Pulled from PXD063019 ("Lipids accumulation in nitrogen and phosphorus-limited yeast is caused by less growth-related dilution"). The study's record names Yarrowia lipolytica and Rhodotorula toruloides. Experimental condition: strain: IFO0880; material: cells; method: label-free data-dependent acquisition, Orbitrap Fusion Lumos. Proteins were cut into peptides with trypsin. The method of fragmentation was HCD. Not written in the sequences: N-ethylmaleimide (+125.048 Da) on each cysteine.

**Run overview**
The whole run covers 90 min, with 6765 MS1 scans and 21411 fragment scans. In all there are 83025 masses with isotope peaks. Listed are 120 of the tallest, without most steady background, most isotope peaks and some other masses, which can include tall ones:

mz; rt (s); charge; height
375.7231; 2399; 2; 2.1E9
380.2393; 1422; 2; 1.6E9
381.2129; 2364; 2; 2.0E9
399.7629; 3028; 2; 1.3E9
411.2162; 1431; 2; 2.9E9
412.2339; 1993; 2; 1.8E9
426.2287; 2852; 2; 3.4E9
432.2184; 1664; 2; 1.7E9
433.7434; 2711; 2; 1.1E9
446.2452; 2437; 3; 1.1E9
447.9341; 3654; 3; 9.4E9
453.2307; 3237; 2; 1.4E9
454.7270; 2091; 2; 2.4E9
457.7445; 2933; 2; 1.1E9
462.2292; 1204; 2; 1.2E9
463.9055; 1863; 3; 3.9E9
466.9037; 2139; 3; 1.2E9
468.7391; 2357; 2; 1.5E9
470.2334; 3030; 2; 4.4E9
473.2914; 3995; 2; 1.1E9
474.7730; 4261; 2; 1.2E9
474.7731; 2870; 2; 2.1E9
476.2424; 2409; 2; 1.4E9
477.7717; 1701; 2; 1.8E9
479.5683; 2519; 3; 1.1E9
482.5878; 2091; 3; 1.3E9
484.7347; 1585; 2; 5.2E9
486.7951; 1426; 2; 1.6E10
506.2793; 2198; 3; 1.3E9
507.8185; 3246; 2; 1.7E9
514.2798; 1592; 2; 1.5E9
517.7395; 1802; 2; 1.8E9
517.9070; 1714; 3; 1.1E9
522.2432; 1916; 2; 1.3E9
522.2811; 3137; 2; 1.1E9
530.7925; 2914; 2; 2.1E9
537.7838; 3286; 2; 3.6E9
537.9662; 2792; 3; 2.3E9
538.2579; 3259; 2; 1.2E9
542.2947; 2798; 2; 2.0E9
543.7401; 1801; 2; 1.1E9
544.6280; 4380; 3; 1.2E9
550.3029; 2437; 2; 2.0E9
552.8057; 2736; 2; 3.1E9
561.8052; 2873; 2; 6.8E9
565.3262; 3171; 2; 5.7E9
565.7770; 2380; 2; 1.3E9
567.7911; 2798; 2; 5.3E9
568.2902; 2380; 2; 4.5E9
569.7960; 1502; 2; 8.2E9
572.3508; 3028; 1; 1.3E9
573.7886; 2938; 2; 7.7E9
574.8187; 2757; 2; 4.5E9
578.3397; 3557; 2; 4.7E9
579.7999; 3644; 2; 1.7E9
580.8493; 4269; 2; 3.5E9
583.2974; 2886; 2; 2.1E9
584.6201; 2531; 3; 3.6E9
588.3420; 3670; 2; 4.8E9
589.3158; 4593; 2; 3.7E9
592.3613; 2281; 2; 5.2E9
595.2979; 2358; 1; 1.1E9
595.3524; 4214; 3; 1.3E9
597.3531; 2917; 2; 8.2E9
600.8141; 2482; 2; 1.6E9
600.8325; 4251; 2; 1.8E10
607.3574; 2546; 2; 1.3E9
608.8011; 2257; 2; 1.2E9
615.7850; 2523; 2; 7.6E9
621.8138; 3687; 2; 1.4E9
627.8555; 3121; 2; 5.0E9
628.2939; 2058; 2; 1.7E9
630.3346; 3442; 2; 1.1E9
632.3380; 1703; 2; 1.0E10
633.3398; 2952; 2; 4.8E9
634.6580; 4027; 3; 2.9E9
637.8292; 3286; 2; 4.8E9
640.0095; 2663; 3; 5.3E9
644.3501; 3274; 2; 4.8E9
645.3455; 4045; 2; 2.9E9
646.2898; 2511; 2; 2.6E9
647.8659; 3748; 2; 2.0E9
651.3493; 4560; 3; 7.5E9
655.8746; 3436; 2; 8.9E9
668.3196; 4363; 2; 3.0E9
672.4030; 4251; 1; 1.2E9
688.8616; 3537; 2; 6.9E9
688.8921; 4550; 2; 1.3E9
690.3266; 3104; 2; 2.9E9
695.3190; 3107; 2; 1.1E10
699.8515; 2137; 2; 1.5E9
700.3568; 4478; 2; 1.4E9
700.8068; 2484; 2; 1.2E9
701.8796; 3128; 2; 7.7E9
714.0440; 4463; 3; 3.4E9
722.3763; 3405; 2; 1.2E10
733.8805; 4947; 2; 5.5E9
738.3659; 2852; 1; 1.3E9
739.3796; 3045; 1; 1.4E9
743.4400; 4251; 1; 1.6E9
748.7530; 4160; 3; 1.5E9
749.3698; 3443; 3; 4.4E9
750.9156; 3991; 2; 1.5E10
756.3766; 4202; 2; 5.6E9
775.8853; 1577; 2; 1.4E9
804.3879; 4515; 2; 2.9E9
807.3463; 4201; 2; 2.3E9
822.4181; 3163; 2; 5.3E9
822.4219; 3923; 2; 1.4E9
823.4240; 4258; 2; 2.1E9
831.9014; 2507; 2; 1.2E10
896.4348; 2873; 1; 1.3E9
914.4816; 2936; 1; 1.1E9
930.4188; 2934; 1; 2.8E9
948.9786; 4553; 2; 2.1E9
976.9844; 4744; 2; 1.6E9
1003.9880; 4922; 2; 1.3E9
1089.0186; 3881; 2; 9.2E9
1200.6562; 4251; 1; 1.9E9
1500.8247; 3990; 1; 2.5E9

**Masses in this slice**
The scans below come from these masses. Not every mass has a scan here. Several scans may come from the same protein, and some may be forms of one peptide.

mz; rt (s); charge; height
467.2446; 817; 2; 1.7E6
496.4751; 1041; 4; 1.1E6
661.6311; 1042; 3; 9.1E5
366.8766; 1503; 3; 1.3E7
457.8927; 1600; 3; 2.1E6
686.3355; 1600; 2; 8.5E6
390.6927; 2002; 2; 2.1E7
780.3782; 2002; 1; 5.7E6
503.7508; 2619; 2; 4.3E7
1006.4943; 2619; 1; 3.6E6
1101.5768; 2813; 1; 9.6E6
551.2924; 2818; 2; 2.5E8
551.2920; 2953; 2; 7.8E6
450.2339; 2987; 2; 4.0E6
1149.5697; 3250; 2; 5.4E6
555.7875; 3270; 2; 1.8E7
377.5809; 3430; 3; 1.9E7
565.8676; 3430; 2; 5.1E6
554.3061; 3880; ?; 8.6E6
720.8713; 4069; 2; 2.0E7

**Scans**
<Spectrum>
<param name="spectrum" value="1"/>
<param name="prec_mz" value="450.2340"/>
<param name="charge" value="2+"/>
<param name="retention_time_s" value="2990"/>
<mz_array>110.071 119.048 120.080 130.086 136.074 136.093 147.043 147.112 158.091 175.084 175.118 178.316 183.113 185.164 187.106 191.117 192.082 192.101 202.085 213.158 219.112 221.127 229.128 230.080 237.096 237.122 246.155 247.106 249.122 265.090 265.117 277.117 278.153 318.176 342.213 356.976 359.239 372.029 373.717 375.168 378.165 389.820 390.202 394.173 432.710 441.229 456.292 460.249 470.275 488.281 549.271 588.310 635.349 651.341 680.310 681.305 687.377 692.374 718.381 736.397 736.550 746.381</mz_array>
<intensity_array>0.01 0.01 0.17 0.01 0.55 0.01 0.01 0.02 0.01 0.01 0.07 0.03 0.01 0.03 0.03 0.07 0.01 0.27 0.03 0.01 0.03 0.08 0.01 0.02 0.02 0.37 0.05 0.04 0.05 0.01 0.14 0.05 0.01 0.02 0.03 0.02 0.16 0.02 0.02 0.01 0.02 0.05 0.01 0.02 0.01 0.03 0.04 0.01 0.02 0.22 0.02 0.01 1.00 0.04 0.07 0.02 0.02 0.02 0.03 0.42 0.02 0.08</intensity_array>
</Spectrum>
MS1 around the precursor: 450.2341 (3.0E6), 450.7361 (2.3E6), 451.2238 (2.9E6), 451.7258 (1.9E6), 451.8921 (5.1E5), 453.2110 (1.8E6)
Peak annotations: [(175.12, "y(1)"), (246.16, "y(2)"), (359.24, "y(3)"), (488.28, "y(4)"), (635.35, "y(5)"), (318.18, "y(5)^2"), (736.40, "y(6)"), (265.12, "b(2)"), (158.09, "y(1)-NH3"), (229.13, "y(2)-NH3"), (342.21, "y(3)-NH3"), (470.28, "y(4)-H2O"), (718.38, "y(6)-H2O"), (247.11, "b(2)-H2O"), (394.17, "b(3)-H2O"), (237.12, "a(2)"), (441.23, "precursor-H2O^2"), (221.13, "int(TF-CO)"), (249.12, "int(TF)"), (277.12, "int(FE)"), (378.17, "int(TFE)"), (390.20, "int(FEL)"), (120.08, "imm(F)"), (136.07, "imm(Y)")]
Putative peptide: YTFELAR, probability 98%

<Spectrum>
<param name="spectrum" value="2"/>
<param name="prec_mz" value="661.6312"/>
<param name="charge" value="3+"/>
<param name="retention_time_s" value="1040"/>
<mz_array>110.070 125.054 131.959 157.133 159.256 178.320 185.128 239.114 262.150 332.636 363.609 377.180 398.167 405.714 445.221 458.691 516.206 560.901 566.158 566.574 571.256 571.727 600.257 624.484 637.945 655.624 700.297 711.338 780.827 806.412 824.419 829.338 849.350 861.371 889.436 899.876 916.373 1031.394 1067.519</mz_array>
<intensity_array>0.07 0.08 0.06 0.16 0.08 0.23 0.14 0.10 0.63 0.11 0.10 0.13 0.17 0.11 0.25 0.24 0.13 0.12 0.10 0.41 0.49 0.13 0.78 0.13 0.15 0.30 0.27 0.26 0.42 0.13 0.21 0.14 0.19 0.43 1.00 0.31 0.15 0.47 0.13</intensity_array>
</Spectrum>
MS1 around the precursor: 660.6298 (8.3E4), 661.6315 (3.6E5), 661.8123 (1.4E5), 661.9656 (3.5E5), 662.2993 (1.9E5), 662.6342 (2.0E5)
Peak annotations: [(262.15, "y(2)"), (377.18, "y(3)"), (571.26, "y(5)"), (700.30, "y(6)"), (829.34, "y(7)"), (916.37, "y(8)"), (458.69, "y(8)^2"), (1031.39, "y(9)"), (516.21, "y(9)^2"), (780.83, "y(14)^2"), (849.35, "y(15)^2"), (566.57, "y(15)^3"), (899.88, "y(16)^2"), (600.26, "y(16)^3"), (637.95, "y(17)^3"), (185.13, "b(2)"), (711.34, "b(7)"), (824.42, "b(8)"), (1067.52, "b(10)"), (861.37, "b(16)^2"), (571.73, "y(10)-NH3^2"), (806.41, "b(8)-H2O"), (157.13, "a(2)"), (655.62, "precursor-H2O^3"), (239.11, "int(TH)"), (110.07, "imm(H)")]
Putative peptide: AITHSNSLQDSEEGHDSR, probability 99%

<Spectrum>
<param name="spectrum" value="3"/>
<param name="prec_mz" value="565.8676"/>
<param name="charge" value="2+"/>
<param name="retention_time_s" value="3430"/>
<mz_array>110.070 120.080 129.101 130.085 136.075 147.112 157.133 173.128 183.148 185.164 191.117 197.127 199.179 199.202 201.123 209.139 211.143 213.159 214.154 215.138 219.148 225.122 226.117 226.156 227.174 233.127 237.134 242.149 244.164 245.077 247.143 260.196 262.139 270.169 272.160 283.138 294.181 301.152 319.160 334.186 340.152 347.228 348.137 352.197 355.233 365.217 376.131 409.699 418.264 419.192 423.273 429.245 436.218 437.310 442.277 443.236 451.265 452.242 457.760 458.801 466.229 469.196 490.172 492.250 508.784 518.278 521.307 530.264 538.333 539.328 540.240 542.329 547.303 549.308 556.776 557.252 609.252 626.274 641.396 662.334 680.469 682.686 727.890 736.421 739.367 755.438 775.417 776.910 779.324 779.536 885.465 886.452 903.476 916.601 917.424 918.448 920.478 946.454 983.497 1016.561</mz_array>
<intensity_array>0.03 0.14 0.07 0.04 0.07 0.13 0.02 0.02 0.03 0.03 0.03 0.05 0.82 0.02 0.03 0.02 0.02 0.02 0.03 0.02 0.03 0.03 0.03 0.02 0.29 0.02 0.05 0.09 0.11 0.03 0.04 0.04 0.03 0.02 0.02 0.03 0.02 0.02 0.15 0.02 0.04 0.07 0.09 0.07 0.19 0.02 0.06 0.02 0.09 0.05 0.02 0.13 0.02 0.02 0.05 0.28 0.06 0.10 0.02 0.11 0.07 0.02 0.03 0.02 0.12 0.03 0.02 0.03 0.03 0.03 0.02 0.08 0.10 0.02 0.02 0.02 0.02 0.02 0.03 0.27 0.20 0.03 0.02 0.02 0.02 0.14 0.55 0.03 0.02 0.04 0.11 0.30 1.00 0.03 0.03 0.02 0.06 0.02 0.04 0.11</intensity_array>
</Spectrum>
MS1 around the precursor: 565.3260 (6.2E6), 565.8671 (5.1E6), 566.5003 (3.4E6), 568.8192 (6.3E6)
Peak annotations: [(147.11, "y(1)"), (244.16, "y(2)"), (680.47, "y(6)"), (779.54, "y(7)"), (916.60, "y(8)"), (458.80, "y(8)^2"), (215.14, "b(2)"), (352.20, "b(3)"), (451.27, "b(4)"), (129.10, "y(1)-H2O"), (130.09, "y(1)-NH3"), (226.16, "y(2)-H2O"), (197.13, "b(2)-H2O"), (334.19, "b(3)-H2O"), (423.27, "a(4)"), (110.07, "imm(H)")]
Putative peptide: LTHVPIILPK, probability 90%
Probably mixed in: FCNVLPGGAK, charge 2, m/z 565.79; its peaks: b(2) 376.13, y(5) 429.25, b(3) 490.17, y(6) 542.33, y(7) 641.40, y(8) 755.44, y(9) 983.50

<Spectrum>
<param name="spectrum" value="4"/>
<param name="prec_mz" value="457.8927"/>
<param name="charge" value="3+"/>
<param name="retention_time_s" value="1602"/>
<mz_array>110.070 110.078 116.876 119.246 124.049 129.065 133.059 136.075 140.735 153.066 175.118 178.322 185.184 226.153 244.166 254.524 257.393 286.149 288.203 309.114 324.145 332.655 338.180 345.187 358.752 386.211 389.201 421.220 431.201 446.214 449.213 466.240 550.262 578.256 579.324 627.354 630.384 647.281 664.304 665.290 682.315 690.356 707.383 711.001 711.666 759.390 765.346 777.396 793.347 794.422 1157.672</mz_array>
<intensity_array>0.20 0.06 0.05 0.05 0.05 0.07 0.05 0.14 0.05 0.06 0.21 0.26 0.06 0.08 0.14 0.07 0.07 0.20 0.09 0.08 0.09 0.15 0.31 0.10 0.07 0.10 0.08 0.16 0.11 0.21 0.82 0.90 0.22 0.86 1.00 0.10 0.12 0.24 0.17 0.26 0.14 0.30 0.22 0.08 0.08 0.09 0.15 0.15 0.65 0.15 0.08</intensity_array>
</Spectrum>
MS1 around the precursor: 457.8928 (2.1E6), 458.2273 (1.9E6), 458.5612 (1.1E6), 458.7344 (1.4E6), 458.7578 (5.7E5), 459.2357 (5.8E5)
Peak annotations: [(175.12, "y(1)"), (338.18, "y(2)"), (466.24, "y(3)"), (579.32, "y(4)"), (707.38, "y(5)"), (794.42, "y(6)"), (286.15, "b(2)"), (449.21, "b(3)"), (578.26, "b(4)"), (665.29, "b(5)"), (793.35, "b(6)"), (690.36, "y(5)-NH3"), (389.20, "y(6)-NH3^2"), (431.20, "b(3)-H2O"), (647.28, "b(5)-H2O"), (324.15, "b(5)-H2O^2"), (421.22, "a(3)"), (550.26, "a(4)"), (136.08, "imm(Y)")]
Putative peptide: REYESQLQYR, probability 99%

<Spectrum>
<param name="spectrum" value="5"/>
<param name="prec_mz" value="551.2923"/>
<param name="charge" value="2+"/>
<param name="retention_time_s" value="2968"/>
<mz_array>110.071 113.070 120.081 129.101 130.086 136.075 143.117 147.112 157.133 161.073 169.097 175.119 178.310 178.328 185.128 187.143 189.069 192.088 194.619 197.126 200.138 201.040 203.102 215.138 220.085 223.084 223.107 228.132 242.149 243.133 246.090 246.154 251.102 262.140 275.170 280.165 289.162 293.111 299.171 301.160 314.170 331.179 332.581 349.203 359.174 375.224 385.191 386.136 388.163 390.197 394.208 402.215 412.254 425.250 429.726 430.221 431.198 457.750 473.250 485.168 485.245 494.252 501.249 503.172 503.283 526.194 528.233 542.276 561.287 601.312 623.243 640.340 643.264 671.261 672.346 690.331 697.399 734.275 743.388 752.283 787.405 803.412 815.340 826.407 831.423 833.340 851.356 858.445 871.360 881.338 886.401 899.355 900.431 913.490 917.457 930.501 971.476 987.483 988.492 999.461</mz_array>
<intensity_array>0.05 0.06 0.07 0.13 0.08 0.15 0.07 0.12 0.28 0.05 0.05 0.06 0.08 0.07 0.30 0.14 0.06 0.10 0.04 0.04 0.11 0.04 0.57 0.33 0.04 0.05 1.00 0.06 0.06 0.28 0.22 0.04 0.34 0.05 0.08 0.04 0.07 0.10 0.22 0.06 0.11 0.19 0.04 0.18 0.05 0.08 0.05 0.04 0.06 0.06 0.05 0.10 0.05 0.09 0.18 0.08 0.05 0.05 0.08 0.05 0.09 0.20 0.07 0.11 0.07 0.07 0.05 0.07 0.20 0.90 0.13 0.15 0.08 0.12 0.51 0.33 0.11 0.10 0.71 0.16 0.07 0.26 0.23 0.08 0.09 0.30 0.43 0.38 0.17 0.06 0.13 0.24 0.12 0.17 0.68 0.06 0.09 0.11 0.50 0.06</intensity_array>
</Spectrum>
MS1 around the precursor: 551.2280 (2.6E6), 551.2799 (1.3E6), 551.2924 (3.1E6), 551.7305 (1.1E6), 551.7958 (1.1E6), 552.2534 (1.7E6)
Peak annotations: [(147.11, "y(1)"), (262.14, "y(2)"), (375.22, "y(3)"), (561.29, "y(5)"), (690.33, "y(6)"), (803.41, "y(7)"), (402.22, "y(7)^2"), (917.46, "y(8)"), (988.49, "y(9)"), (185.13, "b(2)"), (299.17, "b(3)"), (412.25, "b(4)"), (129.10, "y(1)-H2O"), (130.09, "y(1)-NH3"), (900.43, "y(8)-NH3"), (971.48, "y(9)-NH3"), (157.13, "a(2)"), (314.17, "int(LEA)")]
Putative peptide: IANLEADLDK, probability 99%
Probably mixed in: GMGLAAPPTMR, charge 2, m/z 551.28; its peaks: y(1) 175.12, b(2) 189.07, b(3) 246.09, b(4) 359.17, b(6) 501.25, y(5) 601.31, y(6) 672.35, y(7) 743.39, y(9) 913.49

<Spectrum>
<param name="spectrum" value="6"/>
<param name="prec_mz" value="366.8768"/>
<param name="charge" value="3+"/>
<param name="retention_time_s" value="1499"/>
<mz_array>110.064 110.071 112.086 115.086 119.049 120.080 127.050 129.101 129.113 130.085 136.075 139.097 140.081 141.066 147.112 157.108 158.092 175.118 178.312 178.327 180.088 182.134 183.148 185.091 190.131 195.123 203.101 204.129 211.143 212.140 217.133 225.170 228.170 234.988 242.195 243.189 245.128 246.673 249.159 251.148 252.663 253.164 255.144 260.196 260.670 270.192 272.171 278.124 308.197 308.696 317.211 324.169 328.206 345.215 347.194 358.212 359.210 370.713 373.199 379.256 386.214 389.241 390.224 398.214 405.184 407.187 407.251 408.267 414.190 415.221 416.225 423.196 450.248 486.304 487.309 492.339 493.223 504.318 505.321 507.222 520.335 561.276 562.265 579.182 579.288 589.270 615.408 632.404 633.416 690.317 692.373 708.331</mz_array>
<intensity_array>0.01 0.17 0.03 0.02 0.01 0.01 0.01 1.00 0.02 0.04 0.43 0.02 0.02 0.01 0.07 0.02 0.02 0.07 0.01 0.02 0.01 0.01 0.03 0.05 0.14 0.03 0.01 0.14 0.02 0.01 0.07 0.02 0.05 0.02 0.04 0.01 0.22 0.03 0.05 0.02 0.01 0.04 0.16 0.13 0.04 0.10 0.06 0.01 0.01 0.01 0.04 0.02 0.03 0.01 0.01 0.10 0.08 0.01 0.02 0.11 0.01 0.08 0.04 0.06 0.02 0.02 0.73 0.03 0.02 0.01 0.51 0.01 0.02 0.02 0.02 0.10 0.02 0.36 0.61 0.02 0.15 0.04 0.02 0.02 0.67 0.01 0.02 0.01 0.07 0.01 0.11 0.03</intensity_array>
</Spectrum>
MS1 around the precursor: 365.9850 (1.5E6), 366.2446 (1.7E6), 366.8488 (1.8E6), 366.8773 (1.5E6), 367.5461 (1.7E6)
Peak annotations: [(175.12, "y(1)"), (272.17, "y(2)"), (416.23, "y(4)"), (579.29, "y(5)"), (692.37, "y(6)"), (415.22, "y(7)^2"), (270.19, "b(2)"), (407.25, "b(3)"), (204.13, "b(3)^2"), (520.34, "b(4)"), (260.67, "b(4)^2"), (370.71, "b(6)^2"), (157.11, "y(1)-H2O"), (158.09, "y(1)-NH3"), (255.14, "y(2)-NH3"), (398.21, "y(4)-H2O"), (561.28, "y(5)-H2O"), (562.27, "y(5)-NH3"), (253.16, "b(2)-NH3"), (389.24, "b(3)-H2O"), (390.22, "b(3)-NH3"), (195.12, "b(3)-H2O^2"), (129.11, "a(1)"), (242.20, "a(2)"), (379.26, "a(3)"), (492.34, "a(4)"), (185.09, "int(SP)"), (251.15, "int(LH)"), (110.07, "imm(H)"), (112.09, "imm(R-NH3)"), (136.08, "imm(Y)")]
Putative peptide: RLHLYGSPR, probability 99%

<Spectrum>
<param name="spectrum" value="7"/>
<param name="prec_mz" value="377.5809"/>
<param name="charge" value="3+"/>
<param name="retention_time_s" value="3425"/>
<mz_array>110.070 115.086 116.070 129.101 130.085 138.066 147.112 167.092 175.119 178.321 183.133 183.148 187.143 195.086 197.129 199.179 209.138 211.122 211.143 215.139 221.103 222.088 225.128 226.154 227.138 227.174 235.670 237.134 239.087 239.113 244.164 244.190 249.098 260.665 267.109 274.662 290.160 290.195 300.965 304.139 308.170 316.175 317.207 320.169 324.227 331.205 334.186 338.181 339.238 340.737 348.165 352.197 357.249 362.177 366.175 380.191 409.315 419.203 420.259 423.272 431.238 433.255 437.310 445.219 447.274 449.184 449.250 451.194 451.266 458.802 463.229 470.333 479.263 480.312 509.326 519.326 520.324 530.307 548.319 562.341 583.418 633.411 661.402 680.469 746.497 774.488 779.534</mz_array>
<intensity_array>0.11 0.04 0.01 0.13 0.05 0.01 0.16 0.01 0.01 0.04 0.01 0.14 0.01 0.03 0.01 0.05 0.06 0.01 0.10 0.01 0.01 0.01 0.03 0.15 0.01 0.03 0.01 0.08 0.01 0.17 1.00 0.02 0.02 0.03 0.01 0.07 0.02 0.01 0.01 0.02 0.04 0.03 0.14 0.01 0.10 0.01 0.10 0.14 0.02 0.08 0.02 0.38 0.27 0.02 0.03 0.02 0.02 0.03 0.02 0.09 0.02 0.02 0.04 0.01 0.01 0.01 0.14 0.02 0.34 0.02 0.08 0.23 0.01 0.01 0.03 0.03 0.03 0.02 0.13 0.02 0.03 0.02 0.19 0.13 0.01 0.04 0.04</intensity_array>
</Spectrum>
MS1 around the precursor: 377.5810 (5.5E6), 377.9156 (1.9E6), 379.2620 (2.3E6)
The same neutral mass as scan 3, at another charge and at about the same time. The peaks in common include scan 3's b(2), b(3), b(4), y(1), y(2), y(6), y(7) and y(8)^2.
Peak annotations: [(147.11, "y(1)"), (244.16, "y(2)"), (357.25, "y(3)"), (470.33, "y(4)"), (235.67, "y(4)^2"), (583.42, "y(5)"), (680.47, "y(6)"), (340.74, "y(6)^2"), (779.53, "y(7)"), (458.80, "y(8)^2"), (509.33, "y(9)^2"), (215.14, "b(2)"), (352.20, "b(3)"), (451.27, "b(4)"), (548.32, "b(5)"), (274.66, "b(5)^2"), (661.40, "b(6)"), (331.21, "b(6)^2"), (774.49, "b(7)"), (129.10, "y(1)-H2O"), (130.09, "y(1)-NH3"), (226.15, "y(2)-H2O"), (227.14, "y(2)-NH3"), (339.24, "y(3)-H2O"), (197.13, "b(2)-H2O"), (334.19, "b(3)-H2O"), (433.26, "b(4)-H2O"), (530.31, "b(5)-H2O"), (187.14, "a(2)"), (423.27, "a(4)"), (520.32, "a(5)"), (633.41, "a(6)"), (183.15, "int(PI-CO)"), (199.18, "int(II-CO)"), (209.14, "int(HV-CO)"), (211.14, "int(PI)"), (221.10, "int(TH-H2O)"), (227.17, "int(II)"), (237.13, "int(HV)"), (239.11, "int(TH)"), (320.17, "int(THV-H2O)"), (324.23, "int(PII)"), (338.18, "int(THV)"), (437.31, "int(PIIL)"), (447.27, "int(HVPI)"), (110.07, "imm(H)")]
Putative peptide: LTHVPIILPK, probability 99%

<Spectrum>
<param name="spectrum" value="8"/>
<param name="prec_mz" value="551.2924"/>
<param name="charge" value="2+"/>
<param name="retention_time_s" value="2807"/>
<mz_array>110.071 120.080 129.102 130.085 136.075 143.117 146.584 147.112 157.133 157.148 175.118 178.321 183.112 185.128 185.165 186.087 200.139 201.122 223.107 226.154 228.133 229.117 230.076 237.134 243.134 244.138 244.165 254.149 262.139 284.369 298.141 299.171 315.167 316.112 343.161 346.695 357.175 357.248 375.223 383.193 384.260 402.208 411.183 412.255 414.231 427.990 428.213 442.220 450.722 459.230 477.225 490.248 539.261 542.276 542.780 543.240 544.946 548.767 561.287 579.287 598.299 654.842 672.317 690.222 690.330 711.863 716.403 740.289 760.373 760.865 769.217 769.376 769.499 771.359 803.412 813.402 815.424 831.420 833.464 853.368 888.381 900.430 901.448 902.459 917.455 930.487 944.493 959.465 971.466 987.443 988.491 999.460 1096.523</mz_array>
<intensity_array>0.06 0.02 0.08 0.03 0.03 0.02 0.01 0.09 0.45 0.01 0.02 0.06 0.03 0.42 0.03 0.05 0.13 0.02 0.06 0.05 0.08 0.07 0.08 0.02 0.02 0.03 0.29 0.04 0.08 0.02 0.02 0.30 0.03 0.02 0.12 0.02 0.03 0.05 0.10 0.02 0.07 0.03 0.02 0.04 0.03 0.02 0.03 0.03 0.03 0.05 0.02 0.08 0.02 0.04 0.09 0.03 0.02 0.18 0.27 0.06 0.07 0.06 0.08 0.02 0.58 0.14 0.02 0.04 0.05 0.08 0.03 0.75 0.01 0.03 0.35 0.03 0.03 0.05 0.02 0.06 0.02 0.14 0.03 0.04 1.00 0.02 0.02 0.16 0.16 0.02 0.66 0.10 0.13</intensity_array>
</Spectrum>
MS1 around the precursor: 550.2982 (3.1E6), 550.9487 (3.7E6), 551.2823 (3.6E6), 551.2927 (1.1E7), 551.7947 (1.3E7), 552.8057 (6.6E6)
The same precursor as scan 5, but 3 min earlier. Recurring here: scan 5's y(2), y(3), y(5), y(6), y(7), y(7)^2, y(8) and y(9).
Peak annotations: [(147.11, "y(1)"), (262.14, "y(2)"), (375.22, "y(3)"), (490.25, "y(4)"), (561.29, "y(5)"), (690.33, "y(6)"), (803.41, "y(7)"), (402.21, "y(7)^2"), (917.46, "y(8)"), (459.23, "y(8)^2"), (988.49, "y(9)"), (185.13, "b(2)"), (299.17, "b(3)"), (412.26, "b(4)"), (129.10, "y(1)-H2O"), (130.09, "y(1)-NH3"), (672.32, "y(6)-H2O"), (900.43, "y(8)-NH3"), (450.72, "y(8)-NH3^2"), (971.47, "y(9)-NH3"), (157.13, "a(2)"), (384.26, "a(4)"), (542.78, "precursor-NH3^2"), (186.09, "int(AN)"), (200.14, "int(NL-CO)"), (201.12, "int(DL-CO)"), (228.13, "int(NL)"), (229.12, "int(DL)"), (243.13, "int(LE)"), (316.11, "int(EAD)"), (357.18, "int(NLE)"), (428.21, "int(ANLE)")]
Putative peptide: IANLEADLDK, probability 99%

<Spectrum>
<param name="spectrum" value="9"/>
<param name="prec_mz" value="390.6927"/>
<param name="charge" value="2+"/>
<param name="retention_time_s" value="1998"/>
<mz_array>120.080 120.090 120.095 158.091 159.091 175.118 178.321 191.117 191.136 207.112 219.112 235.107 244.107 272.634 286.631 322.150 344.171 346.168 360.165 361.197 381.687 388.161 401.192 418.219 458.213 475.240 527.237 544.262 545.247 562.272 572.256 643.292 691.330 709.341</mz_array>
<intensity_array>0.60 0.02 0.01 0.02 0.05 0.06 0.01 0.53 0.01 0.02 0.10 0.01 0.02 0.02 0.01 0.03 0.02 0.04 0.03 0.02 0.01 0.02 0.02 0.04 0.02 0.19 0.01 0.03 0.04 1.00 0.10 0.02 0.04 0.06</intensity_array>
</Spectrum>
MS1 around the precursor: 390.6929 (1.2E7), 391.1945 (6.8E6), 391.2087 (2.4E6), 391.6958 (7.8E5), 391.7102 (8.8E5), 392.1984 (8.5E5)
Peak annotations: [(175.12, "y(1)"), (361.20, "y(2)"), (418.22, "y(3)"), (475.24, "y(4)"), (562.27, "y(5)"), (709.34, "y(6)"), (219.11, "b(2)"), (158.09, "y(1)-NH3"), (344.17, "y(2)-NH3"), (401.19, "y(3)-NH3"), (458.21, "y(4)-NH3"), (544.26, "y(5)-H2O"), (545.25, "y(5)-NH3"), (272.63, "y(5)-H2O^2"), (691.33, "y(6)-H2O"), (346.17, "y(6)-H2O^2"), (191.12, "a(2)"), (381.69, "precursor-H2O^2"), (207.11, "int(FS-CO)"), (235.11, "int(FS)"), (244.11, "int(GW)"), (388.16, "int(SGGW)"), (120.08, "imm(F)"), (159.09, "imm(W)")]
Putative peptide: AFSGGWR, probability 99%

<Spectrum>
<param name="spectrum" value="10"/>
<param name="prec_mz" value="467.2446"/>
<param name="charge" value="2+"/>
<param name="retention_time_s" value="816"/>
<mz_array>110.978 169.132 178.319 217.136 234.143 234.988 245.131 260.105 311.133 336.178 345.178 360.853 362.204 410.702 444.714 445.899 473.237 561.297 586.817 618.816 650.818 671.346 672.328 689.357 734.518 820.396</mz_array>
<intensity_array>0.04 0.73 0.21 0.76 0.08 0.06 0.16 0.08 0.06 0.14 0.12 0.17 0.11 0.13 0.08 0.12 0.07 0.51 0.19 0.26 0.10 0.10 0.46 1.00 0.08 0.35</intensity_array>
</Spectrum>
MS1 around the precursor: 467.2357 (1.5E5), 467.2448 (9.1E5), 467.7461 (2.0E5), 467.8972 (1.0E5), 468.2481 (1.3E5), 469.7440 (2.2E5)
Peak annotations: [(234.14, "y(2)"), (362.20, "y(3)"), (561.30, "y(5)"), (689.36, "y(6)"), (345.18, "y(6)^2"), (820.40, "y(7)"), (410.70, "y(7)^2"), (245.13, "b(2)"), (473.24, "y(4)-NH3"), (671.35, "y(6)-H2O"), (672.33, "y(6)-NH3"), (336.18, "y(6)-H2O^2"), (217.14, "a(2)"), (260.11, "int(MQ)")]
Putative peptide: LMQAQQSK, probability 99%

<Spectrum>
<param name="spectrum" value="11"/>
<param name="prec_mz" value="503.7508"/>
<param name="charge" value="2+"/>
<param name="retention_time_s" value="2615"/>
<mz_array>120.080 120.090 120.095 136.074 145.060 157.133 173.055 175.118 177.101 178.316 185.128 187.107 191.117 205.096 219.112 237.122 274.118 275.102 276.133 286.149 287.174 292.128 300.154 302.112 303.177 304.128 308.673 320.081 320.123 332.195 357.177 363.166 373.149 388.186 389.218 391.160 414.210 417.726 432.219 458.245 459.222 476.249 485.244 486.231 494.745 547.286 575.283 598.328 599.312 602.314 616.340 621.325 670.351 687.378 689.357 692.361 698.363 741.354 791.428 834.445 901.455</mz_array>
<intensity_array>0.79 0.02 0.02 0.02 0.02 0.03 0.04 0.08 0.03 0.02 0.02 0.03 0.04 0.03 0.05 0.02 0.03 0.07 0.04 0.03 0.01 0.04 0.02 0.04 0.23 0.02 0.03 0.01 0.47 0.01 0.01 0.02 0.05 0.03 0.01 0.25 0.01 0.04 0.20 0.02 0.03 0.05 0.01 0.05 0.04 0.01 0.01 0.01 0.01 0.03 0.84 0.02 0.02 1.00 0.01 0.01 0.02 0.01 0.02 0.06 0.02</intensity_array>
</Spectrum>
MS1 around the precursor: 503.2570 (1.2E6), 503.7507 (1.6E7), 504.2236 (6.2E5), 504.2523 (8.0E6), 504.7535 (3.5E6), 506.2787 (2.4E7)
Peak annotations: [(175.12, "y(1)"), (303.18, "y(2)"), (432.22, "y(3)"), (616.34, "y(5)"), (308.67, "y(5)^2"), (687.38, "y(6)"), (834.45, "y(7)"), (417.73, "y(7)^2"), (173.06, "b(2)"), (320.12, "b(3)"), (391.16, "b(4)"), (575.28, "b(6)"), (286.15, "y(2)-NH3"), (414.21, "y(3)-H2O"), (485.24, "y(4)-H2O"), (598.33, "y(5)-H2O"), (599.31, "y(5)-NH3"), (670.35, "y(6)-NH3"), (302.11, "b(3)-H2O"), (373.15, "b(4)-H2O"), (486.23, "b(5)-H2O"), (145.06, "a(2)"), (292.13, "a(3)"), (363.17, "a(4)"), (547.29, "a(6)"), (494.75, "precursor-H2O^2"), (157.13, "int(AL-CO)"), (177.10, "int(GF-CO)"), (185.13, "int(AL)"), (191.12, "int(FA-CO)"), (205.10, "int(GF)"), (219.11, "int(FA)"), (276.13, "int(GFA)"), (332.20, "int(FAL)"), (389.22, "int(GFAL)"), (120.08, "imm(F)")]
Putative peptide: DGFALAEQR, probability 99%

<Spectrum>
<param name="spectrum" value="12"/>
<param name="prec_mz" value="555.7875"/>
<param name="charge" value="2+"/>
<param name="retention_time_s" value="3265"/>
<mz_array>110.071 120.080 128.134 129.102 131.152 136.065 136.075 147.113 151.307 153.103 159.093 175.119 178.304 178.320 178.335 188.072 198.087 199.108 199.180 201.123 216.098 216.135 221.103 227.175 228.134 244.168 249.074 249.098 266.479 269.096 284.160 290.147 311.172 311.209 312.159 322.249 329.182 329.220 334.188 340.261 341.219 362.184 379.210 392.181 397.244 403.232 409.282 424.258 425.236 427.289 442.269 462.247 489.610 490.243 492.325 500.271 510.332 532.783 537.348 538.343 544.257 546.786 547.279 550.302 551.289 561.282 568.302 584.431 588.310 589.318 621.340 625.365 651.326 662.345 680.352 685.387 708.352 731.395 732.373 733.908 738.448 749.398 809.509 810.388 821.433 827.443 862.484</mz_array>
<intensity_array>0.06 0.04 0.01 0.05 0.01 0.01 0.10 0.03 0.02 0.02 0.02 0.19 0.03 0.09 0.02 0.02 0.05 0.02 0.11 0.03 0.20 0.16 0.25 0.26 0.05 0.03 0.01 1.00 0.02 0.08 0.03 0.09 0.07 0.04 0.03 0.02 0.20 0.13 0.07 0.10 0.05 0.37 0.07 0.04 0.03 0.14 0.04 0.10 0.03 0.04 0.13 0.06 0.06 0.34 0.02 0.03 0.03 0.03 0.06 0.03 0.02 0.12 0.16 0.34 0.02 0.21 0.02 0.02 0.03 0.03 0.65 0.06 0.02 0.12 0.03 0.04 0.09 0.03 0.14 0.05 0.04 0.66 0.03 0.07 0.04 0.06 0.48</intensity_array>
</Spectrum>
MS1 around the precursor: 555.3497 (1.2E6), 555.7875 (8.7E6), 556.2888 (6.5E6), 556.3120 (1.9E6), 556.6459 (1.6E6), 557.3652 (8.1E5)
Peak annotations: [(175.12, "y(1)"), (290.15, "y(2)"), (403.23, "y(3)"), (550.30, "y(4)"), (621.34, "y(5)"), (311.17, "y(5)^2"), (749.40, "y(6)"), (862.48, "y(7)"), (500.27, "y(8)^2"), (249.10, "b(2)"), (362.18, "b(3)"), (490.24, "b(4)"), (561.28, "b(5)"), (708.35, "b(6)"), (821.43, "b(7)"), (731.40, "y(6)-H2O"), (732.37, "y(6)-NH3"), (544.26, "b(5)-NH3"), (221.10, "a(2)"), (334.19, "a(3)"), (462.25, "a(4)"), (680.35, "a(6)"), (546.79, "precursor-H2O^2"), (547.28, "precursor-NH3^2"), (379.21, "int(HLQ)"), (110.07, "imm(H)"), (120.08, "imm(F)")]
Putative peptide: (pyro)-QHLQAFIDR, probability 99%

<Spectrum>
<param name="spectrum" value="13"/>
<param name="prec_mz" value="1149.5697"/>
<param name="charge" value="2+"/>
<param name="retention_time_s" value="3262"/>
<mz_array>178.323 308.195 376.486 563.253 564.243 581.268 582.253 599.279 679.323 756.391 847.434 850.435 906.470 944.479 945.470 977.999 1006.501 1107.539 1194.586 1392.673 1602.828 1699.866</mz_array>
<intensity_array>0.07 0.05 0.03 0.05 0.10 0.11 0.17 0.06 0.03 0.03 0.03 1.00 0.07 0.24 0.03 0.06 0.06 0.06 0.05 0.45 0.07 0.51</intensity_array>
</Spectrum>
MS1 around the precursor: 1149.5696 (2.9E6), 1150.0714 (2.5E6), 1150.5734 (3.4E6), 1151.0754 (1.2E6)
Peak annotations: [(847.43, "y(9)"), (944.48, "y(10)"), (1107.54, "y(11)"), (1194.59, "y(12)"), (1392.67, "y(14)"), (1602.83, "y(16)"), (1699.87, "y(17)"), (850.44, "y(17)^2"), (978.00, "y(20)^2"), (1006.50, "y(21)^2"), (599.28, "b(7)"), (906.47, "b(10)"), (581.27, "b(7)-H2O"), (582.25, "b(7)-NH3"), (308.20, "int(PPI)")]
Putative peptide: ANTGPSAPPIPTSYPPASTAASSR, probability 90%

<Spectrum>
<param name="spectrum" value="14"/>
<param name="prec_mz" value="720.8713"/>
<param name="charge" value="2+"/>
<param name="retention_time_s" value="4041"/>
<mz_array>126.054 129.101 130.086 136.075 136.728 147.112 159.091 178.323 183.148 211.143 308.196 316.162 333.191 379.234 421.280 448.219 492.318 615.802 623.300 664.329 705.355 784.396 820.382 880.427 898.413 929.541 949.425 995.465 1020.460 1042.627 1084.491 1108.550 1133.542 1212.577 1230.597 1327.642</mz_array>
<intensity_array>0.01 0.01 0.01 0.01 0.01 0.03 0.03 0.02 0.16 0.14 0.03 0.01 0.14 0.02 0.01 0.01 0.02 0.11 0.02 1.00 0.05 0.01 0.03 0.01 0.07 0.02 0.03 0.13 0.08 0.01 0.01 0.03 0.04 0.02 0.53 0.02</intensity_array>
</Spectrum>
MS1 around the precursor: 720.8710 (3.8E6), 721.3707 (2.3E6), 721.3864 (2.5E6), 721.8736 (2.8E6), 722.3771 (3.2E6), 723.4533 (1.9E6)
Peak annotations: [(147.11, "y(1)"), (333.19, "y(2)"), (448.22, "y(3)"), (705.36, "y(6)"), (820.38, "y(7)"), (949.43, "y(8)"), (1020.46, "y(9)"), (1133.54, "y(10)"), (1230.60, "y(11)"), (615.80, "y(11)^2"), (1327.64, "y(12)"), (664.33, "y(12)^2"), (211.14, "b(2)"), (308.20, "b(3)"), (421.28, "b(4)"), (492.32, "b(5)"), (1108.55, "b(11)"), (129.10, "y(1)-H2O"), (130.09, "y(1)-NH3"), (316.16, "y(2)-NH3"), (1212.58, "y(11)-H2O"), (183.15, "a(2)"), (379.23, "int(PPLA)"), (623.30, "int(PPLAED)"), (159.09, "imm(W)")]
Putative peptide: IPPLAEDGSLDWK, probability 99%

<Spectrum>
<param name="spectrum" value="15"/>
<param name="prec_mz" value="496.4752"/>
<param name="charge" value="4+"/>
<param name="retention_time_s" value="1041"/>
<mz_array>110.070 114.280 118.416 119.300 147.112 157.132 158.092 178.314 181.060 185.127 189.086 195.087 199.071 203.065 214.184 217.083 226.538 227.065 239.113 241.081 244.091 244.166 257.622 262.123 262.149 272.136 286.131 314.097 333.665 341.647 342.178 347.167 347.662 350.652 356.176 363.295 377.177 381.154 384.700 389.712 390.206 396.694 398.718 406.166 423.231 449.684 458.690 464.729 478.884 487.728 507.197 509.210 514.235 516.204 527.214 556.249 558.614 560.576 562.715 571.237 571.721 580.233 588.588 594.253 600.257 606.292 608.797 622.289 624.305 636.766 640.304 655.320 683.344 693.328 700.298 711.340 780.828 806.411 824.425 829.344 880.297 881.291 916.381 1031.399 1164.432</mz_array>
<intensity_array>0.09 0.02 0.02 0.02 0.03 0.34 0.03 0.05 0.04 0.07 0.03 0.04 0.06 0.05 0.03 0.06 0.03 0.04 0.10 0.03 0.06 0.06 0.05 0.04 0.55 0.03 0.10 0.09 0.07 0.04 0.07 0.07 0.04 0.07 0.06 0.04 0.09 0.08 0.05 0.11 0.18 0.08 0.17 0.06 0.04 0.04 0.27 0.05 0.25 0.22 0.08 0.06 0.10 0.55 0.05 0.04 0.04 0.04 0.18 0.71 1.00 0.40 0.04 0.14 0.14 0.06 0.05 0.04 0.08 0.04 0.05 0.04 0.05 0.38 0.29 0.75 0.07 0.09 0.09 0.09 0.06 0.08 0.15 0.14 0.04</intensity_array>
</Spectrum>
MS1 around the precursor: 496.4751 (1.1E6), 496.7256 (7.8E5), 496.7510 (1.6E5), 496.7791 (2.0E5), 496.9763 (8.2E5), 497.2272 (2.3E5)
Same neutral mass as scan 2, in a different charge state and at about the same time. The peaks in common include scan 2's y(6), y(7), y(8), y(8)^2, y(9), y(9)^2, y(14)^2 and y(16)^3.
Peak annotations: [(262.15, "y(2)"), (377.18, "y(3)"), (514.24, "y(4)"), (257.62, "y(4)^2"), (286.13, "y(5)^2"), (700.30, "y(6)"), (350.65, "y(6)^2"), (829.34, "y(7)"), (916.38, "y(8)"), (458.69, "y(8)^2"), (1031.40, "y(9)"), (516.20, "y(9)^2"), (580.23, "y(10)^2"), (780.83, "y(14)^2"), (600.26, "y(16)^3"), (185.13, "b(2)"), (423.23, "b(4)"), (624.31, "b(6)"), (711.34, "b(7)"), (356.18, "b(7)^2"), (824.43, "b(8)"), (158.09, "y(1)-NH3"), (341.65, "y(6)-H2O^2"), (406.17, "y(7)-H2O^2"), (449.68, "y(8)-H2O^2"), (507.20, "y(9)-H2O^2"), (571.72, "y(10)-NH3^2"), (606.29, "b(6)-H2O"), (693.33, "b(7)-H2O"), (347.17, "b(7)-H2O^2"), (347.66, "b(7)-NH3^2"), (806.41, "b(8)-H2O"), (157.13, "a(2)"), (683.34, "a(7)"), (189.09, "int(SE-CO)"), (195.09, "int(GH)"), (199.07, "int(SE-H2O)"), (203.07, "int(DS)"), (217.08, "int(SE)"), (239.11, "int(TH)"), (244.09, "int(QD)"), (110.07, "imm(H)")]
Putative peptide: AITHSNSLQDSEEGHDSR, probability 99%

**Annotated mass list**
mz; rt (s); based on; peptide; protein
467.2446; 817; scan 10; LMQAQQSK; Regulation oftranslational elongation-related protein (A0A511KNF5)
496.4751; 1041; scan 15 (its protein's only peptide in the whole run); AITHSNSLQDSEEGHDSR; BY PROTMAP: gi|472586628|gb|EMS24147.1| Zn(2)-C6 fungal-type transcription factor [Rhodosporidium toruloides NP11] gi|647398036|emb|CDR41618.1| RHTO0S06e03532g1_1 [Rhodosporidium toruloides] (A0A0K3CBU4) (rests on one peptide)
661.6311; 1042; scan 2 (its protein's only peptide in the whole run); AITHSNSLQDSEEGHDSR; BY PROTMAP: gi|472586628|gb|EMS24147.1| Zn(2)-C6 fungal-type transcription factor [Rhodosporidium toruloides NP11] gi|647398036|emb|CDR41618.1| RHTO0S06e03532g1_1 [Rhodosporidium toruloides] (A0A0K3CBU4) (rests on one peptide)
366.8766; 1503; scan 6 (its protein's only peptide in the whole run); RLHLYGSPR; RHTO0S01e02916g1_1 (A0A061AJV8) (rests on one peptide)
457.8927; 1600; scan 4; REYESQLQYR; Regulation oftranslational elongation-related protein (A0A511KNF5)
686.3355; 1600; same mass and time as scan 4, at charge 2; REYESQLQYR; Regulation oftranslational elongation-related protein (A0A511KNF5)
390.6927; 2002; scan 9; AFSGGWR; Regulation oftranslational elongation-related protein (A0A511KNF5)
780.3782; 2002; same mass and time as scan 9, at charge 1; AFSGGWR; Regulation oftranslational elongation-related protein (A0A511KNF5)
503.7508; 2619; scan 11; DGFALAEQR; DUF4110 domain-containing protein (A0A2S9ZWY5)
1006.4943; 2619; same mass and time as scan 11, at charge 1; DGFALAEQR; DUF4110 domain-containing protein (A0A2S9ZWY5)
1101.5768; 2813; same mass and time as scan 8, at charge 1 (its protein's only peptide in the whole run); IANLEADLDK; Tropomyosin (A0A2T0AI24) (rests on one peptide)
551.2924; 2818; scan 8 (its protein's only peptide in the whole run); IANLEADLDK; Tropomyosin (A0A2T0AI24) (rests on one peptide)
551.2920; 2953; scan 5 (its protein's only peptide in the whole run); IANLEADLDK; Tropomyosin (A0A2T0AI24) (rests on one peptide)
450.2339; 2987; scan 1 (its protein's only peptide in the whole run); YTFELAR; Gaa1-like, GPI transamidase component-domain containing protein (A0A2S9ZZF4) (rests on one peptide)
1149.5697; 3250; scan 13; ANTGPSAPPIPTSYPPASTAASSR; Mechanosensitive ion channel protein (A0A0K3CB35)
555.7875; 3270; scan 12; (pyro)-QHLQAFIDR; Regulation oftranslational elongation-related protein (A0A511KNF5)
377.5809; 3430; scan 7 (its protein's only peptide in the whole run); LTHVPIILPK; FGENESH: predicted gene_8.410 protein (A0A0K3CG45) (rests on one peptide)
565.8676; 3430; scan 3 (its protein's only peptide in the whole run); LTHVPIILPK; FGENESH: predicted gene_8.410 protein (A0A0K3CG45) (rests on one peptide)
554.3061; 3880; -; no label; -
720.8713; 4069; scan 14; IPPLAEDGSLDWK; DUF4110 domain-containing protein (A0A2S9ZWY5)

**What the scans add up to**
- Scans 4, 9, 10 and 12: 4 peptides of Regulation oftranslational elongation-related protein (Rt10032_c17g5927, A0A511KNF5). These scans cover residues 155-162, 369-375 and 467-485 of its 752 residues.
- Scans 11 and 14: 2 peptides of DUF4110 domain-containing protein (AAT19DRAFT_11499, A0A2S9ZWY5). These scans cover residues 300-312 and 705-713 of its 754 residues.